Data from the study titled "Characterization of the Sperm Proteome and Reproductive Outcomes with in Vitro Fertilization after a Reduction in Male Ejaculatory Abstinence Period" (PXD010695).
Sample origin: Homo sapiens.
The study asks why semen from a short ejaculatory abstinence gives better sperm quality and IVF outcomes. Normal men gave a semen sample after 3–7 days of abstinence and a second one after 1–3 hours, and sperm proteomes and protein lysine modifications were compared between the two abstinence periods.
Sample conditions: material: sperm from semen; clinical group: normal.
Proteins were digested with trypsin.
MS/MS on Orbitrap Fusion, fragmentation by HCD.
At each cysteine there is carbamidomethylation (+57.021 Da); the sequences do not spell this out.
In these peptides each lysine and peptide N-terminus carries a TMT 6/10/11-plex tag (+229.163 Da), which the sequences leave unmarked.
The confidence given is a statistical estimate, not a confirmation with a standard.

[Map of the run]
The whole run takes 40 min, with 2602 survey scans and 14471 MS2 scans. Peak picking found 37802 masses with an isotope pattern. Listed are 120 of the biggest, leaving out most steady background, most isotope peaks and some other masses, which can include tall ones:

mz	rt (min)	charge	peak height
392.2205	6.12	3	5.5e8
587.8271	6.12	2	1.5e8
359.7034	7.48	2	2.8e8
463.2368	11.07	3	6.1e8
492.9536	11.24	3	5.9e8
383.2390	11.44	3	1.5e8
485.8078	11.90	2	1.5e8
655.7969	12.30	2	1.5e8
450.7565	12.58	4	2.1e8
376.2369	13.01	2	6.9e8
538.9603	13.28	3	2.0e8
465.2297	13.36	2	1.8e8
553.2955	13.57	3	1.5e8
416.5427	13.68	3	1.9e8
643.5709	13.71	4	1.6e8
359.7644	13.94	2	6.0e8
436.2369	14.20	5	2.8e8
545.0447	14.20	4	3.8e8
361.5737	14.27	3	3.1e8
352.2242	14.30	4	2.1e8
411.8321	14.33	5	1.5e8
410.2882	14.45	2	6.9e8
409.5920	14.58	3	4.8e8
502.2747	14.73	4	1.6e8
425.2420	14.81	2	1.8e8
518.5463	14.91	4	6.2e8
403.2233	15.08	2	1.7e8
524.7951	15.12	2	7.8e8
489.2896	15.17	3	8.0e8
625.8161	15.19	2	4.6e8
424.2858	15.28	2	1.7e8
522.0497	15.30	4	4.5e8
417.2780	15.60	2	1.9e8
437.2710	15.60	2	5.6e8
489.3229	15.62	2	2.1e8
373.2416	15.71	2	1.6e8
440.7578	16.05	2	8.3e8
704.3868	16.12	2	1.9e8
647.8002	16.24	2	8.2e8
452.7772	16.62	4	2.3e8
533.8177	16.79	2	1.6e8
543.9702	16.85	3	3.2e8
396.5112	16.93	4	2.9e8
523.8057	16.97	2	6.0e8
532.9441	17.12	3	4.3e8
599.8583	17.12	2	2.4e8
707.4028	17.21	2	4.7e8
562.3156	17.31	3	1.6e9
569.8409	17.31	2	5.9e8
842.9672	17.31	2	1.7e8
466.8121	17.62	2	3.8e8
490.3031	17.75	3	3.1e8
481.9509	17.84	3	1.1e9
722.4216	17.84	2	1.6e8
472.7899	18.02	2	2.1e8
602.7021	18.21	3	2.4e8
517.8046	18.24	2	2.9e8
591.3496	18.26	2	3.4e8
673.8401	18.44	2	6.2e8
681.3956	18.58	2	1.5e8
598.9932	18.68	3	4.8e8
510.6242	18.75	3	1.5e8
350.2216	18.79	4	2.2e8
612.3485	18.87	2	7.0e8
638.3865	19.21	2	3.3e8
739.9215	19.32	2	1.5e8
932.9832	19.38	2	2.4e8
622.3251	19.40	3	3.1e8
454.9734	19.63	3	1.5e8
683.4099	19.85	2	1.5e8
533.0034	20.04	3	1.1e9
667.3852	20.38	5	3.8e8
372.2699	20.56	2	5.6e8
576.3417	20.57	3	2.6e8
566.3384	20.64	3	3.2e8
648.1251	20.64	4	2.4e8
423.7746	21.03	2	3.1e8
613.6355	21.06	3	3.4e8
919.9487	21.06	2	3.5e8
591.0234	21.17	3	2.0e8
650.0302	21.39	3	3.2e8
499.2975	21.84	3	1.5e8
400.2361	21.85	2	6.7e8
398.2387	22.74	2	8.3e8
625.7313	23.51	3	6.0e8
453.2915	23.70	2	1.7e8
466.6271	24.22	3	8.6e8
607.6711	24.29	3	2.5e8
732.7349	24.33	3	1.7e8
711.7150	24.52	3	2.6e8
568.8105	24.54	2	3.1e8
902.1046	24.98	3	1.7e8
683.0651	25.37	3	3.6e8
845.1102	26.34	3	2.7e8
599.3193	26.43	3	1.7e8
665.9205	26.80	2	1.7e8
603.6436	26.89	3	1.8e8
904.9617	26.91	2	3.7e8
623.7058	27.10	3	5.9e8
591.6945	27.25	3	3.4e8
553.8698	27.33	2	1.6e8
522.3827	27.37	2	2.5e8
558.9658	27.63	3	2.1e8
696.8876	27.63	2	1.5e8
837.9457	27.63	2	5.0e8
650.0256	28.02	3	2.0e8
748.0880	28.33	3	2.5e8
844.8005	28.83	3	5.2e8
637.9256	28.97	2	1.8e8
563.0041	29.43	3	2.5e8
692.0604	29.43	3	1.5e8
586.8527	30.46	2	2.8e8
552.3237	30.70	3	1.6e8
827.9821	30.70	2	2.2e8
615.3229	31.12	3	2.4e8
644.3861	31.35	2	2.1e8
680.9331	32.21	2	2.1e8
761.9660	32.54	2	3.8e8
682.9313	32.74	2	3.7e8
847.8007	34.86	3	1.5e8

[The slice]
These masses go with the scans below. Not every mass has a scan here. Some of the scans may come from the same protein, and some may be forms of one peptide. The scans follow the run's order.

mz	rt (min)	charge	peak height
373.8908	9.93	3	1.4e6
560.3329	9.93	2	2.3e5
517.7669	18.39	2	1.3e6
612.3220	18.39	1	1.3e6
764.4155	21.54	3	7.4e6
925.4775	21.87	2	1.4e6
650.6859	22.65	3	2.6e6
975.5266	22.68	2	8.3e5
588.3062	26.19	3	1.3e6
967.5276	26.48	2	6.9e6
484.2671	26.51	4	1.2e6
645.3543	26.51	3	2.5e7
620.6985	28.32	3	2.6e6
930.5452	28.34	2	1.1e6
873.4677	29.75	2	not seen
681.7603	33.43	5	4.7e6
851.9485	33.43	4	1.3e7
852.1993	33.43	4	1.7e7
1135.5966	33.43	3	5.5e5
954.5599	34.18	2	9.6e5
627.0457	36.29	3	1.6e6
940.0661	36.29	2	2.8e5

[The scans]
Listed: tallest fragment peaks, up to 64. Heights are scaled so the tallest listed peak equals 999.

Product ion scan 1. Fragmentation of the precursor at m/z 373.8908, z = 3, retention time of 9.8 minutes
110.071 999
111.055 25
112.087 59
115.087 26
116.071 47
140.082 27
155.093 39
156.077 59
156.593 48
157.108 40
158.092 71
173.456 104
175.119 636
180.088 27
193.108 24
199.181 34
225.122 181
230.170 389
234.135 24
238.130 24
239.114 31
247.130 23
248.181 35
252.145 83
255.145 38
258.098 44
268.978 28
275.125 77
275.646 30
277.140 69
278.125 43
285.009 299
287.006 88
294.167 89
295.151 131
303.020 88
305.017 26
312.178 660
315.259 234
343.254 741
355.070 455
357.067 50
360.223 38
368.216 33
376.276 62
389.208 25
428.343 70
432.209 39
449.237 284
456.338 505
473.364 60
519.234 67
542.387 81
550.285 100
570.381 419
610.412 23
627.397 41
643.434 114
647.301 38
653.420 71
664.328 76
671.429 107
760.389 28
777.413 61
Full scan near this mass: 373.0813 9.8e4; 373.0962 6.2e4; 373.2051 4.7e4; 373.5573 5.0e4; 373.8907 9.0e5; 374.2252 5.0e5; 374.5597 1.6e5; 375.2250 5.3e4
Assigned peaks: 110.071 is Imm-H, 343.254 is b1, 312.178 is y2, 175.119 is y1, 456.338 is b2, 570.381 is b3, 230.170 is intact tag, 449.237 is y3, 315.259 is a1, 225.122 is y3++, 295.151 is y2-NH3, 643.434 is a4, 671.429 is b4, 550.285 is y4, 294.167 is y2-H2O, 542.387 is a3, 275.125 is internal HH, 664.328 is y5, 653.420 is b4-H2O, 158.092 is y1-NH3, 428.343 is a2, 777.413 is y6, 112.087 is Imm-R-NH3, 156.593 is y2++, 157.108 is y1-H2O, 432.209 is y3-NH3, 647.301 is y5-NH3, 368.216 is p-NH3+++, 239.114 is internal TH, 275.646 is y4++, 760.389 is y6-NH3, 389.208 is y6++, 247.130 is internal HH-CO
Sequence: LLNTHHR
P(correct): 99%
Also possible: none close
From: Stromal cell-derived factor 2-like protein 1 (SDF2L1, Q9HCN8)

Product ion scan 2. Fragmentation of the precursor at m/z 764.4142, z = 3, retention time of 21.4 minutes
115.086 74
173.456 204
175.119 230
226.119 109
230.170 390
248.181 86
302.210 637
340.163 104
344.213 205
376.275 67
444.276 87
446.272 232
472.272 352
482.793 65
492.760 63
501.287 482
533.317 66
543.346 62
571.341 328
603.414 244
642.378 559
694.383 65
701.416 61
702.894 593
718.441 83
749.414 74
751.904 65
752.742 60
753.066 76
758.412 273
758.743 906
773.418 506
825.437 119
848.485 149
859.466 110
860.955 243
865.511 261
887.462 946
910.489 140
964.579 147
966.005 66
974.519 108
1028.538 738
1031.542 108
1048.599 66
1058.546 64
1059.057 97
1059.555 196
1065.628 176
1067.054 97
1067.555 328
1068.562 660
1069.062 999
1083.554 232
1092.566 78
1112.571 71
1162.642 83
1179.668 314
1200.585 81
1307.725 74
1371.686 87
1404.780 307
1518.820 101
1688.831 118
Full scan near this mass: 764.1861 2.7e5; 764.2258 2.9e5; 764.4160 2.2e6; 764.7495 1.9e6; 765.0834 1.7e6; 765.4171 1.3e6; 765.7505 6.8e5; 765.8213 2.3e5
Assigned peaks: 887.462 is b6, 758.743 is p-NH3+++, 302.210 is y3++, 702.894 is y10++, 642.378 is b4, 773.418 is b5, 230.170 is intact tag, 472.272 is b2, 571.341 is b3, 1179.668 is y8, 1404.780 is y10, 758.412 is p-H2O+++, 865.511 is y5, 603.414 is y3, 860.955 is y13++, 175.119 is y1, 344.213 is b1, 1059.555 is b15++ 13C, 1065.628 is y7, 848.485 is y5-NH3, 964.579 is y6, 910.489 is y14++, 825.437 is y12++, 1688.831 is b13, 859.466 is a6, 226.119 is internal PQ, 974.519 is y15++, 340.163 is internal NPQ, 1518.820 is y11, 1059.057 is b15++, 444.276 is a2, 1162.642 is y8-NH3, 718.441 is y4, 1307.725 is y9, 1112.571 is b8, 533.317 is y7++, 966.005 is y15-NH3++, 1048.599 is y7-NH3, 694.383 is y10-NH3++, 482.793 is y6++, 543.346 is a3, 701.416 is y4-NH3
Sequence: NQVAMNPQNTVFDAKR
P(correct): 99%
Also possible: none close
From: Heat shock 70 kDa protein 1-like (HSPA1L, P34931)

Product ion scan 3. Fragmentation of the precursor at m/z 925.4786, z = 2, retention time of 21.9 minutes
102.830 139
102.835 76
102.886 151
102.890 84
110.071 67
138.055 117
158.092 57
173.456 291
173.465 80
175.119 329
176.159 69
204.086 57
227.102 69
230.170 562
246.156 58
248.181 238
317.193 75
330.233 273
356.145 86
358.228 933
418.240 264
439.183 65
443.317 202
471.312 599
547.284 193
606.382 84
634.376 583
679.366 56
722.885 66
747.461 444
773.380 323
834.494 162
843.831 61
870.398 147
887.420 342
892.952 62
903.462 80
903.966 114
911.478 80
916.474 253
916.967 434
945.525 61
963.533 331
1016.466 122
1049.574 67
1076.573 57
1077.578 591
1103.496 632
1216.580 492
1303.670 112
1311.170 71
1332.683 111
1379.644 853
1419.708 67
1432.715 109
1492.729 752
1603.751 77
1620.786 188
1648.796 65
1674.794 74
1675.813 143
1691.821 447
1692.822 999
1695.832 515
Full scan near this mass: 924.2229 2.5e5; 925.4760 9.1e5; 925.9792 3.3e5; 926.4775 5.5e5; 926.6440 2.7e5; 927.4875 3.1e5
Assigned peaks: 358.228 is b1, 1379.644 is y12, 1492.729 is y13, 1103.496 is y10, 471.312 is b2, 1077.578 is b7, 634.376 is b3, 230.170 is intact tag, 1216.580 is y11, 747.461 is b4, 916.967 is p-NH3++, 887.420 is y8, 963.533 is b6, 175.119 is y1, 773.380 is y7, 330.233 is a1, 418.240 is y4, 916.474 is p-H2O++, 443.317 is a2, 547.284 is y5, 834.494 is b5, 870.398 is y8-NH3, 1016.466 is y9, 1303.670 is b9, 1432.715 is b10, 356.145 is internal PEE, 606.382 is a3, 317.193 is y3, 227.102 is internal PE, 945.525 is b6-H2O, 246.156 is y2, 158.092 is y1-NH3
Sequence: QIYLSENPEETAAR
P(correct): 99%
Also possible: none close
From: DCC-interacting protein 13-alpha (APPL1, Q9UKG1)

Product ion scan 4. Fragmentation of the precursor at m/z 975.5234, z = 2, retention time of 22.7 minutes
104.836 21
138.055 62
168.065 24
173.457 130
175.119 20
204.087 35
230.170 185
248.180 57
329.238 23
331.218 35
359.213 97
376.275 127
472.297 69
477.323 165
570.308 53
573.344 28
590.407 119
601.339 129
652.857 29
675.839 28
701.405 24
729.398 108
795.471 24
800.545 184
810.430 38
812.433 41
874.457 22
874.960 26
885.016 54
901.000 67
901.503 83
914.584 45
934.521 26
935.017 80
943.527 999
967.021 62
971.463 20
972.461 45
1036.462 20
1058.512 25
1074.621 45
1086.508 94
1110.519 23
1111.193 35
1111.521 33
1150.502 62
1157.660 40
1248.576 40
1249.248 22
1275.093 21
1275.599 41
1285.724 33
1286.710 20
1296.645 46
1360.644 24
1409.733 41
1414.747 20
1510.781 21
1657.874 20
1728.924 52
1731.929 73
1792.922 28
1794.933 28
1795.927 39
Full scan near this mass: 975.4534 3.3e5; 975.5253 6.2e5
Assigned peaks: 943.527 is p-CH4SO++, 230.170 is intact tag, 800.545 is y5, 477.323 is y2, 601.339 is b3, 376.275 is y1, 590.407 is y3, 729.398 is b4, 359.213 is b1, 1086.508 is b7-CH4SO, 472.297 is b2, 1150.502 is b7, 967.021 is p-NH3++, 1296.645 is b9-CH4SO, 972.461 is b6-CH4SO, 1074.621 is y7, 914.584 is y6, 812.433 is b5-CH4SO, 1409.733 is b10-CH4SO, 1157.660 is y8-CH4SO, 331.218 is a1, 573.344 is a3, 701.405 is a4, 1360.644 is b9, 1510.781 is b11-CH4SO, 1036.462 is b6, 1414.747 is y10-CH4SO
Sequence: ELEQM[Oxidation]CNPIITK
P(correct): 99%
Also possible: none close
From: Heat shock 70 kDa protein 1-like (HSPA1L, P34931)

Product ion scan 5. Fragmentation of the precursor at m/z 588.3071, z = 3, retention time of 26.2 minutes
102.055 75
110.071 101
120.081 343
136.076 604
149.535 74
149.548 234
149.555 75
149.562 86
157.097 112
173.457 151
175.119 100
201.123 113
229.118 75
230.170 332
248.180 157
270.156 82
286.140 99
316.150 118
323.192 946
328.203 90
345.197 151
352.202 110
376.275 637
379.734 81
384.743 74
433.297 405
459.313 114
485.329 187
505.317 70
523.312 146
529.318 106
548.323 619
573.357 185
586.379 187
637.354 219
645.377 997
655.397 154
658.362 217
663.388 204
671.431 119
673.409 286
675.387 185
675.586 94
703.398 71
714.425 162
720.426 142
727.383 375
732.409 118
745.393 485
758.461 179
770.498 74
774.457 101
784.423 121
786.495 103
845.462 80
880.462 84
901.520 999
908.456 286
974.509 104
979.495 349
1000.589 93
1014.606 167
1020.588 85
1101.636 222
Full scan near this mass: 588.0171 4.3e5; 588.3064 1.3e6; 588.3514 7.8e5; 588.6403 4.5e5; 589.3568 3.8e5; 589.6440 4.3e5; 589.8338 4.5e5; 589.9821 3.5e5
Assigned peaks: 376.275 is y1, 136.076 is Imm-Y, 745.393 is b5, 727.383 is b5-H2O, 979.495 is b7, 120.081 is Imm-F, 230.170 is intact tag, 908.456 is b6, 637.354 is y3, 658.362 is b4, 573.357 is y3-CH4SO, 345.197 is b1, 523.312 is y2, 720.426 is y4-CH4SO, 784.423 is y4, 459.313 is y2-CH4SO, 529.318 is b3, 880.462 is a6, 102.055 is Imm-E
Sequence: N[Deamidated]ALESYAFNM[Oxidation]K
P(correct): 99%
Also possible: none close
From: Heat shock 70 kDa protein 1-like (HSPA1L, P34931) (or a close relative)

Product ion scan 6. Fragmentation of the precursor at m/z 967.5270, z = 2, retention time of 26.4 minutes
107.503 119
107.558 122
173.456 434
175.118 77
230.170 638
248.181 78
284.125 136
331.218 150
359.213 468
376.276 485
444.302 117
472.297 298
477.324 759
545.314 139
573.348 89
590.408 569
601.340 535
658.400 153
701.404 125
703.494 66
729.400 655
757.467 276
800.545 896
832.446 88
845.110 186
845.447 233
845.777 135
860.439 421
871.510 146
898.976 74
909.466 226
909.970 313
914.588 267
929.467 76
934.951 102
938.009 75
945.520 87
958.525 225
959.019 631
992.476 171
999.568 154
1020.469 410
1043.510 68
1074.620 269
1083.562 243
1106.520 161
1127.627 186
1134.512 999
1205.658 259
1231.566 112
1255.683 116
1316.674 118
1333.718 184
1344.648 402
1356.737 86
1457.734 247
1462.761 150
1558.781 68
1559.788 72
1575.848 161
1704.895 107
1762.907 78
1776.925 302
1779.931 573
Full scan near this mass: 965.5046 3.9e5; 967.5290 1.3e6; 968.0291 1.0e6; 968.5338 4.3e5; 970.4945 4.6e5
Compared with scan 4, the neutral mass is about 15.99 Da lighter. Recurring here: that scan's b3, b4, y1, y2, y3, y5, y6 and y7. Shifted by that mass: scan 4's b6 to 1020.469, b7 to 1134.512, b9 to 1344.648.
Assigned peaks: 1134.512 is b7, 800.545 is y5, 477.324 is y2, 729.400 is b4, 230.170 is intact tag, 959.019 is p-NH3++, 590.408 is y3, 601.340 is b3, 376.276 is y1, 359.213 is b1, 860.439 is b5, 1020.469 is b6, 1344.648 is b9, 472.297 is b2, 1074.620 is y7, 914.588 is y6, 1205.658 is y8, 1457.734 is b10, 958.525 is p-H2O++, 1333.718 is y9, 992.476 is a6, 1575.848 is y11, 1106.520 is a7, 1462.761 is y10, 331.218 is a1, 701.404 is a4, 444.302 is a2, 1231.566 is b8, 573.348 is a3, 832.446 is a5, 1559.788 is b11 13C, 1558.781 is b11, 703.494 is y4
Sequence: ELEQMCNPIITK
P(correct): 99%
Also possible: none close
From: Heat shock 70 kDa protein 1-like (HSPA1L, P34931)

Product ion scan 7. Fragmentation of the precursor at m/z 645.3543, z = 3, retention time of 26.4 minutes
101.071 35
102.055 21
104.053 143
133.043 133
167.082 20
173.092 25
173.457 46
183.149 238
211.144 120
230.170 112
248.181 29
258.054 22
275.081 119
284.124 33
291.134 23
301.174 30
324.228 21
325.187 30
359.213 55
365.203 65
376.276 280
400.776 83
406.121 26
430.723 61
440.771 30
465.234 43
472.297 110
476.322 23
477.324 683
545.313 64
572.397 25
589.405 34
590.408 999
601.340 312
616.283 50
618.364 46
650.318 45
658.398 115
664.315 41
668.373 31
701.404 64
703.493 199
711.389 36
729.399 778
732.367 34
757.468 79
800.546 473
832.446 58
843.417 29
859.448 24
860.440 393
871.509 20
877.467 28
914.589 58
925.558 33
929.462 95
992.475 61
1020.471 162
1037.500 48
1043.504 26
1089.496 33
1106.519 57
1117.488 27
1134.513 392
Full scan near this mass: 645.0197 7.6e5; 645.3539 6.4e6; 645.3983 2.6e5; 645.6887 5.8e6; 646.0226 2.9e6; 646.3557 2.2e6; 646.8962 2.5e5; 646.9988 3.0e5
The same neutral mass as scan 6, in a different charge state and at about the same time. The peaks in common include that scan's b6, b7, y1, y2, y3, y4, y5 and y6.
Assigned peaks: 590.408 is y3, 729.399 is b4, 477.324 is y2, 800.546 is y5, 860.440 is b5, 1134.513 is b7, 601.340 is b3, 376.276 is y1, 183.149 is internal PI-CO, 703.493 is y4, 1020.471 is b6, 104.053 is Imm-M, 133.043 is Imm-C(cam), 211.144 is internal PI, 275.081 is internal CN, 230.170 is intact tag, 472.297 is b2, 400.776 is y5++, 701.404 is a4, 992.475 is a6, 914.589 is y6, 832.446 is a5, 1106.519 is a7, 359.213 is b1, 711.389 is b4-H2O, 101.071 is Imm-Q, 325.187 is internal NPI, 843.417 is b5-NH3, 1117.488 is b7-NH3, 406.121 is internal MCN, 572.397 is y3-H2O, 324.228 is internal PII, 102.055 is Imm-E
Sequence: ELEQMCNPIITK
P(correct): 99%
Also possible: none close
From: Heat shock 70 kDa protein 1-like (HSPA1L, P34931)

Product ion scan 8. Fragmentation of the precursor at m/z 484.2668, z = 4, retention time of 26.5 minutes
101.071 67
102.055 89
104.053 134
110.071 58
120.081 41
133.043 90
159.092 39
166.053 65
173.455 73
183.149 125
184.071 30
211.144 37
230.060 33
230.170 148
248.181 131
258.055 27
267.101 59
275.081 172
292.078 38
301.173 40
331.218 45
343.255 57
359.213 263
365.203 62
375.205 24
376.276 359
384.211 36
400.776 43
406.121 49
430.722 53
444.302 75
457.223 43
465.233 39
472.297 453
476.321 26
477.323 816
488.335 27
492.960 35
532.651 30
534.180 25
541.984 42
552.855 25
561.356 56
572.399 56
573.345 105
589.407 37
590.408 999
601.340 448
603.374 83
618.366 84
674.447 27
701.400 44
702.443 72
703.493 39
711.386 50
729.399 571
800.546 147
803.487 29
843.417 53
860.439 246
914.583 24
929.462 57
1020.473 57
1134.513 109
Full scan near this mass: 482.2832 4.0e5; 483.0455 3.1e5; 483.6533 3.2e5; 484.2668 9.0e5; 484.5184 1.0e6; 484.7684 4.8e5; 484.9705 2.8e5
Same neutral mass as scan 6, at another charge and at about the same time. The peaks in common include scan 6's b6, b7, y1, y2, y3, y4, y5 and y6.
Assigned peaks: 590.408 is y3, 477.323 is y2, 729.399 is b4, 472.297 is b2, 601.340 is b3, 376.276 is y1, 359.213 is b1, 860.439 is b5, 275.081 is internal CN, 230.170 is intact tag, 800.546 is y5, 104.053 is Imm-M, 183.149 is internal PI-CO, 1134.513 is b7, 573.345 is a3, 133.043 is Imm-C(cam), 102.055 is Imm-E, 444.302 is a2, 101.071 is Imm-Q, 1020.473 is b6, 572.399 is y3-H2O, 843.417 is b5-NH3, 711.386 is b4-H2O, 406.121 is internal MCN, 331.218 is a1, 701.400 is a4, 400.776 is y5++, 703.493 is y4, 292.078 is internal MC, 211.144 is internal PI, 534.180 is internal QMCN, 914.583 is y6
Sequence: ELEQMCNPIITK
P(correct): 99%
Also possible: none close
From: Heat shock 70 kDa protein 1-like (HSPA1L, P34931)

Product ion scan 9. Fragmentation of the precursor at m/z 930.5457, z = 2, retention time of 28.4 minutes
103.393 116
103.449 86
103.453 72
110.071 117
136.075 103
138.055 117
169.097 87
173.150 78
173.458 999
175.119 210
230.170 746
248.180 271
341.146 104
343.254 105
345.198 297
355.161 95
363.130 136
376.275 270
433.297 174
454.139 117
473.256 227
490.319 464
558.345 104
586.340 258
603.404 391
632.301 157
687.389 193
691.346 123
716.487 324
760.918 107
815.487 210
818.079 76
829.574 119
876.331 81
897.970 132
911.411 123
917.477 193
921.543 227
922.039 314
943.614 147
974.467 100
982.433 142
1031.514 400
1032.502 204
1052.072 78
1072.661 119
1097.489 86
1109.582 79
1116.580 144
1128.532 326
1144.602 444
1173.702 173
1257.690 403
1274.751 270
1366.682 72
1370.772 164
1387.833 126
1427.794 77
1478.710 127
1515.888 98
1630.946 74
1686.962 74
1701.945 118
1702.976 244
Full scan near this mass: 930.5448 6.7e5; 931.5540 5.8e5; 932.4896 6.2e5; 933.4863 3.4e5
Assigned peaks: 230.170 is intact tag, 490.319 is y3, 1144.602 is b8, 1257.690 is b9, 1031.514 is b7, 603.404 is y4, 716.487 is y5, 922.039 is p-NH3++, 345.198 is b1, 376.275 is y1, 1274.751 is y10, 586.340 is b3, 921.543 is p-H2O++, 473.256 is b2, 687.389 is b4, 917.477 is b6, 433.297 is y2, 1173.702 is y9, 1370.772 is b10, 943.614 is y7, 1387.833 is y11, 1072.661 is y8, 829.574 is y6, 558.345 is a3, 1515.888 is y12, 1427.794 is b11
Sequence: DQLTTENIILGGK
P(correct): 99%
Also possible: none close
From: Cilia- and flagella-associated protein 157 (CFAP157, Q5JU67)

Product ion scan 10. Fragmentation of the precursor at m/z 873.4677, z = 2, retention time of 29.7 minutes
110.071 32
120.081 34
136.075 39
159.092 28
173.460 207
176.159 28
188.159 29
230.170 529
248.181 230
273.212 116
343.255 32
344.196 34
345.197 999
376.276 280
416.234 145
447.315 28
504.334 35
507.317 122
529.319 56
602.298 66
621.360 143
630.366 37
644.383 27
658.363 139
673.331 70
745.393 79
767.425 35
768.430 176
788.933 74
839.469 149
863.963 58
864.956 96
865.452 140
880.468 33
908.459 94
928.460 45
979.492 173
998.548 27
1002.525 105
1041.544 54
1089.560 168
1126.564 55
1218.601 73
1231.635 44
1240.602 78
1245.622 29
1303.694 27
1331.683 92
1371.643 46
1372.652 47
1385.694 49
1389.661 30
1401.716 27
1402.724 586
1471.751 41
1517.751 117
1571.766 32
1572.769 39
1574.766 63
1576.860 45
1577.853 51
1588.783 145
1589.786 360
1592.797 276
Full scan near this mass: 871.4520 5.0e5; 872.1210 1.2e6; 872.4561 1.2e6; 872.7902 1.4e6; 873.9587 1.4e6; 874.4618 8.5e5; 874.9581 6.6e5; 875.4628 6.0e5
Assigned peaks: 1402.724 is y10, 230.170 is intact tag, 376.276 is y1, 768.430 is y4, 1089.560 is y7, 839.469 is y5, 621.360 is y3, 865.452 is p-NH3++ 13C, 507.317 is y2, 1002.525 is y6, 864.956 is p-NH3++, 1331.683 is y9, 1218.601 is y8, 1385.694 is y10-NH3, 136.075 is Imm-Y, 120.081 is Imm-F
Sequence: NALESYAFNMK
P(correct): 99%
Also possible: none close
From: Heat shock 70 kDa protein 1-like (HSPA1L, P34931) (or a close relative)

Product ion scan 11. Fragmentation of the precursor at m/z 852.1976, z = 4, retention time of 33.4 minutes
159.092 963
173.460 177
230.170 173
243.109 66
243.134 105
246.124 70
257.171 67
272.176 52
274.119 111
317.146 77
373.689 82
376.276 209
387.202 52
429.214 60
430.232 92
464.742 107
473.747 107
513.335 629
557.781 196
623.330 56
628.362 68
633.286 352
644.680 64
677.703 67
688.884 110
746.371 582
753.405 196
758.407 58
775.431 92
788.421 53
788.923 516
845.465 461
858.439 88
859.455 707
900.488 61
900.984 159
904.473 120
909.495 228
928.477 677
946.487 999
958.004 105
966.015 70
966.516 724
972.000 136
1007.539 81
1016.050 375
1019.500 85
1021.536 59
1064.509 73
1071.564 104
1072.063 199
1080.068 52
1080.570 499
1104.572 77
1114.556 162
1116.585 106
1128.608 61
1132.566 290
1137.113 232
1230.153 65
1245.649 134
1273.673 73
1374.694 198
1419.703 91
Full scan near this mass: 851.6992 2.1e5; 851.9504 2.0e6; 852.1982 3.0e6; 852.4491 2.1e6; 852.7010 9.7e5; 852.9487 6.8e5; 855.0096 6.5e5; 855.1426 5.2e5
Assigned peaks: 946.487 is b6, 159.092 is Imm-W, 966.516 is y12++, 859.455 is b5, 928.477 is b6-H2O, 513.335 is y2, 746.371 is b4, 788.923 is y9++, 1080.570 is y14++, 845.465 is y10++, 1016.050 is y13++, 633.286 is b3, 1132.566 is b7, 1137.113 is y15++, 909.495 is y11++, 376.276 is y1, 1072.063 is y14-NH3++, 1374.694 is b9, 753.405 is y8++, 230.170 is intact tag, 1114.556 is b7-H2O, 900.984 is y11-NH3++, 1245.649 is b8, 904.473 is y5, 274.119 is internal SW, 688.884 is y7++, 958.004 is y12-NH3++, 243.134 is internal EL, 1071.564 is y14-H2O++, 775.431 is y4, 1019.500 is y6, 1007.539 is y13-NH3++, 1104.572 is a7, 1273.673 is y17++, 246.124 is internal SW-CO, 628.362 is y3, 677.703 is y13+++, 257.171 is y2++, 243.109 is internal NQ, 1230.153 is y16++, 644.680 is y12+++, 900.488 is y11-H2O++, 1128.608 is y15-NH3++, 429.214 is internal WLE, 758.407 is y15+++, 387.202 is internal LSW
Sequence: CNELLSWLEVNQLAEKDEFDHK with an M+1 precursor
P(correct): 99%
Also possible: none close
From: Heat shock 70 kDa protein 1-like (HSPA1L, P34931)

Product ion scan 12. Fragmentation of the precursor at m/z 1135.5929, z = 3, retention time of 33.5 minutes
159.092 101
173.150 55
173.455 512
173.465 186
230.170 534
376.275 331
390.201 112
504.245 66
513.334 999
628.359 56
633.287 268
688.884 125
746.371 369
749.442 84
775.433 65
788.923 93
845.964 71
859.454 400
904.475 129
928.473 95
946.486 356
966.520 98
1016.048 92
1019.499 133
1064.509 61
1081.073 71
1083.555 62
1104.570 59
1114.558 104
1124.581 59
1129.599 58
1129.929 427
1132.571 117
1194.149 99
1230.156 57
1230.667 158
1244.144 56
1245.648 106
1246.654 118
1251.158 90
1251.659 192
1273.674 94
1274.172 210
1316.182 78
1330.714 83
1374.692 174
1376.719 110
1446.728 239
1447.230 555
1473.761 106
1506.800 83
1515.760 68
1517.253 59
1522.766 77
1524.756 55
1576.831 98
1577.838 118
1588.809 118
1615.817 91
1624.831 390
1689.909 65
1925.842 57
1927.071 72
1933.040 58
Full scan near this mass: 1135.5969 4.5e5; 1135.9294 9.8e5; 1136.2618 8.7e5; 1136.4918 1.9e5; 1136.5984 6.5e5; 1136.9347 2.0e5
Assigned peaks: 513.334 is y2, 1447.230 is b20++ 13C, 230.170 is intact tag, 1129.929 is p-NH3+++, 859.454 is b5, 746.371 is b4, 946.486 is b6, 376.275 is y1, 633.287 is b3, 1446.728 is b20++, 1274.172 is y17++ 13C, 1251.659 is b17++ 13C, 1374.692 is b9, 1230.667 is y16++ 13C, 1019.499 is y6, 904.475 is y5, 688.884 is y7++, 1246.654 is b8 13C, 1577.838 is y9 13C, 1132.571 is b7, 390.201 is b1, 1245.648 is b8, 1473.761 is b10, 1114.558 is b7-H2O, 159.092 is Imm-W, 1576.831 is y9, 966.520 is y12++, 928.473 is b6-H2O, 1273.674 is y17++, 788.923 is y9++, 1016.048 is y13++, 1251.158 is b17++, 504.245 is b2, 775.433 is y4, 1689.909 is y10, 1104.570 is a7, 1129.599 is p-H2O+++, 1230.156 is y16++, 628.359 is y3
Sequence: CNELLSWLEVNQLAEKDEFDHK
P(correct): 99%
Also possible: none close
From: Heat shock 70 kDa protein 1-like (HSPA1L, P34931)

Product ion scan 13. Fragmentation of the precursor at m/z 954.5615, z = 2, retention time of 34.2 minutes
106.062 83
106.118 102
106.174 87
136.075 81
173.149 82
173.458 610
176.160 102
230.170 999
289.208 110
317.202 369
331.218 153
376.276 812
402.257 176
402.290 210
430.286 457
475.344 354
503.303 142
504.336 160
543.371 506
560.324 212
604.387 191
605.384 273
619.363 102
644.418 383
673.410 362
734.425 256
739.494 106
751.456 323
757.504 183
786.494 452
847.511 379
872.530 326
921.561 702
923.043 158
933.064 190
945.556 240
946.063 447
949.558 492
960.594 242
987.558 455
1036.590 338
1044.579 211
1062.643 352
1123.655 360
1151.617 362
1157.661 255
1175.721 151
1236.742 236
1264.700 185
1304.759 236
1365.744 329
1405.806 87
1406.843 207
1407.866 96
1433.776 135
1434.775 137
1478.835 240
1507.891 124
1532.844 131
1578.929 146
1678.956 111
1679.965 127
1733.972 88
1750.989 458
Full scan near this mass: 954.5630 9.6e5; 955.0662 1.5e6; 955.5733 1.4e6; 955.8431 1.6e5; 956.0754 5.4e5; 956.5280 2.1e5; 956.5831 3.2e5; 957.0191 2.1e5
Assigned peaks: 230.170 is intact tag, 376.276 is y1, 921.561 is y6, 543.371 is b3, 430.286 is b2, 987.558 is b7, 946.063 is p-H2O++ 13C, 644.418 is b4, 847.511 is y5-NH3, 317.202 is b1, 1151.617 is y8, 475.344 is y2, 1036.590 is y7, 1365.744 is y10, 872.530 is b6, 751.456 is y4, 734.425 is y4-NH3, 1157.661 is b9, 945.556 is p-H2O++, 1478.835 is y11, 1044.579 is b8, 402.290 is a2, 604.387 is y3, 1264.700 is y9, 757.504 is b5, 1434.775 is b11 13C, 1433.776 is b11, 1532.844 is b12, 289.208 is a1, 739.494 is b5-H2O
Sequence: SILTIDDGIFEVK
P(correct): 99%
Also possible: none close
From: Heat shock 70 kDa protein 1-like (HSPA1L, P34931) (or a close relative)

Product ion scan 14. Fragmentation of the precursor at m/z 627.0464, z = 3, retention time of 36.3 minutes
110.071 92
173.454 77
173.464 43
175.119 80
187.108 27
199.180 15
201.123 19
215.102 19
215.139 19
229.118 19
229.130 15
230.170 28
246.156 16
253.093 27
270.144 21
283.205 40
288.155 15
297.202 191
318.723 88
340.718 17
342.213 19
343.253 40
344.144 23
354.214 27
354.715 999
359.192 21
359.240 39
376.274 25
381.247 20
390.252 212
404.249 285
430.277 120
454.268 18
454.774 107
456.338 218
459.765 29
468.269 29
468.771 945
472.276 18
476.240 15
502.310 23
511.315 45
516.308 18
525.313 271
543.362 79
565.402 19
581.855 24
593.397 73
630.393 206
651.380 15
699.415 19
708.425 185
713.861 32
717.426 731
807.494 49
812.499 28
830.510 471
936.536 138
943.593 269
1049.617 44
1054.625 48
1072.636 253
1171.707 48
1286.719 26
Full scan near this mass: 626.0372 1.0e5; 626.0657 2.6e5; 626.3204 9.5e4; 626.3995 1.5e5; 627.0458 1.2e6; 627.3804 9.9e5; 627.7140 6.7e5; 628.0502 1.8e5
Assigned peaks: 354.715 is b4++, 468.771 is b6++, 717.426 is y7, 830.510 is y8, 404.249 is b5++, 525.313 is b7++, 943.593 is y9, 1072.636 is y10, 456.338 is b2, 630.393 is y6, 297.202 is b3++, 708.425 is b4, 936.536 is b6, 430.277 is y4, 110.071 is Imm-H, 175.119 is y1, 543.362 is y5, 593.397 is b3, 807.494 is b5, 1054.625 is y10-H2O, 1171.707 is y11, 1049.617 is b7, 343.253 is b1, 359.240 is y3, 459.765 is b6-H2O++, 812.499 is y8-H2O, 230.170 is intact tag, 187.108 is internal DV-CO, 253.093 is internal HD, 581.855 is b8++, 344.144 is internal DVE, 359.192 is internal SSLA, 270.144 is internal LSS-H2O, 229.118 is internal VE, 201.123 is internal LS, 699.415 is y7-H2O, 565.402 is a3, 342.213 is y3-NH3, 215.102 is internal DV, 516.308 is b7-H2O++, 246.156 is y2, 288.155 is internal LSS, 229.130 is y2-NH3
Sequence: ILHDVELLSSLALAR
P(correct): 99%
Also possible: none close
From: Alpha-mannosidase 2C1 (MAN2C1, Q9NTJ4)

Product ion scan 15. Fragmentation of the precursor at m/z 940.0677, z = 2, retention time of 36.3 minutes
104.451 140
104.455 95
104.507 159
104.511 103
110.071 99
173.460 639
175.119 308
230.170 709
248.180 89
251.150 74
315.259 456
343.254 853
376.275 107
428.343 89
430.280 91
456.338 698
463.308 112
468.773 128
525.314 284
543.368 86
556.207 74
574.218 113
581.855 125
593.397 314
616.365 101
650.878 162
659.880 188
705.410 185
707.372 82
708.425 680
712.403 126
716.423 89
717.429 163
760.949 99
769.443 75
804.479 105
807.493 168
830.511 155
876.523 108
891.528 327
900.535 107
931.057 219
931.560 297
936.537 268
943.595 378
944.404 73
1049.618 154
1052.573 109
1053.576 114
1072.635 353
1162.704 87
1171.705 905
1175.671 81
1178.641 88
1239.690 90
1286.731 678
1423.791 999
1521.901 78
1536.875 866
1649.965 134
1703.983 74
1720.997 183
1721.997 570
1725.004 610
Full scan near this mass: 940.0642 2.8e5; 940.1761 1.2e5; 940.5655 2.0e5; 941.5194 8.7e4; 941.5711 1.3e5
Same neutral mass as scan 14, in a different charge state and at about the same time. Shared peaks include that scan's b8++, y1, y4, y7, y8, y9, y10 and y11.
Assigned peaks: 1423.791 is y13, 1171.705 is y11, 1536.875 is y14, 343.254 is b1, 230.170 is intact tag, 456.338 is b2, 708.425 is b4, 1286.731 is y12, 315.259 is a1, 943.595 is y9, 1072.635 is y10, 593.397 is b3, 175.119 is y1, 931.560 is p-NH3++, 525.314 is b7++, 936.537 is b6, 931.057 is p-H2O++, 659.880 is b10-H2O++, 807.493 is b5, 717.429 is y7, 830.511 is y8, 1049.618 is b7, 712.403 is y13++, 581.855 is b8++, 616.365 is b9-H2O++, 760.949 is b12++, 110.071 is Imm-H, 430.280 is y4, 428.343 is a2, 716.423 is b11-H2O++, 1162.704 is b8, 251.150 is internal LH
Sequence: ILHDVELLSSLALAR
P(correct): 99%
Also possible: none close
From: Alpha-mannosidase 2C1 (MAN2C1, Q9NTJ4)

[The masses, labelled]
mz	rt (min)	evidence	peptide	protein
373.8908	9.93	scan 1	LLNTHHR	SDF2L1
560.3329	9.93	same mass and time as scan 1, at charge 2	LLNTHHR	SDF2L1
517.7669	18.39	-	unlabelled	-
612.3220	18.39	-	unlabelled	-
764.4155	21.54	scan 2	NQVAMNPQNTVFDAKR	HSPA1L
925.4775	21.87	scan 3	QIYLSENPEETAAR	APPL1
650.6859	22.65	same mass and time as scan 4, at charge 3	ELEQM[Oxidation]CNPIITK	HSPA1L
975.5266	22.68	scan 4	ELEQM[Oxidation]CNPIITK	HSPA1L
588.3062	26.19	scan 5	N[Deamidated]ALESYAFNM[Oxidation]K	HSPA1L (or a close relative)
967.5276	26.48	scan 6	ELEQMCNPIITK	HSPA1L
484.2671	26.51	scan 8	ELEQMCNPIITK	HSPA1L
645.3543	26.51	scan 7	ELEQMCNPIITK	HSPA1L
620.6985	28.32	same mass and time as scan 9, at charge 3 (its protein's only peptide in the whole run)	DQLTTENIILGGK	CFAP157 (rests on one peptide)
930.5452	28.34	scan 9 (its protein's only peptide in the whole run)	DQLTTENIILGGK	CFAP157 (rests on one peptide)
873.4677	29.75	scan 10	NALESYAFNMK	HSPA1L (or a close relative)
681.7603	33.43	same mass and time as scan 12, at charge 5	CNELLSWLEVNQLAEKDEFDHK	HSPA1L
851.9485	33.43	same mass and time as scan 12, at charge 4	CNELLSWLEVNQLAEKDEFDHK	HSPA1L
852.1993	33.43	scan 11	CNELLSWLEVNQLAEKDEFDHK with an M+1 precursor	HSPA1L
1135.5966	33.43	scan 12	CNELLSWLEVNQLAEKDEFDHK	HSPA1L
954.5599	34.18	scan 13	SILTIDDGIFEVK	HSPA1L (or a close relative)
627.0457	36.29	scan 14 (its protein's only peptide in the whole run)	ILHDVELLSSLALAR	MAN2C1 (rests on one peptide)
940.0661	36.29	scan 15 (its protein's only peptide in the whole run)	ILHDVELLSSLALAR	MAN2C1 (rests on one peptide)

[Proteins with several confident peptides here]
- Scans 2, 4, 5, 6, 7, 8, 10, 11, 12 and 13: 5 peptides of Heat shock 70 kDa protein 1-like (HSPA1L, P34931). These scans cover residues 59-74, 210-222, 542-552, 576-597 and 600-611 of its 641 residues. 2 of the peptides could also come from a close relative.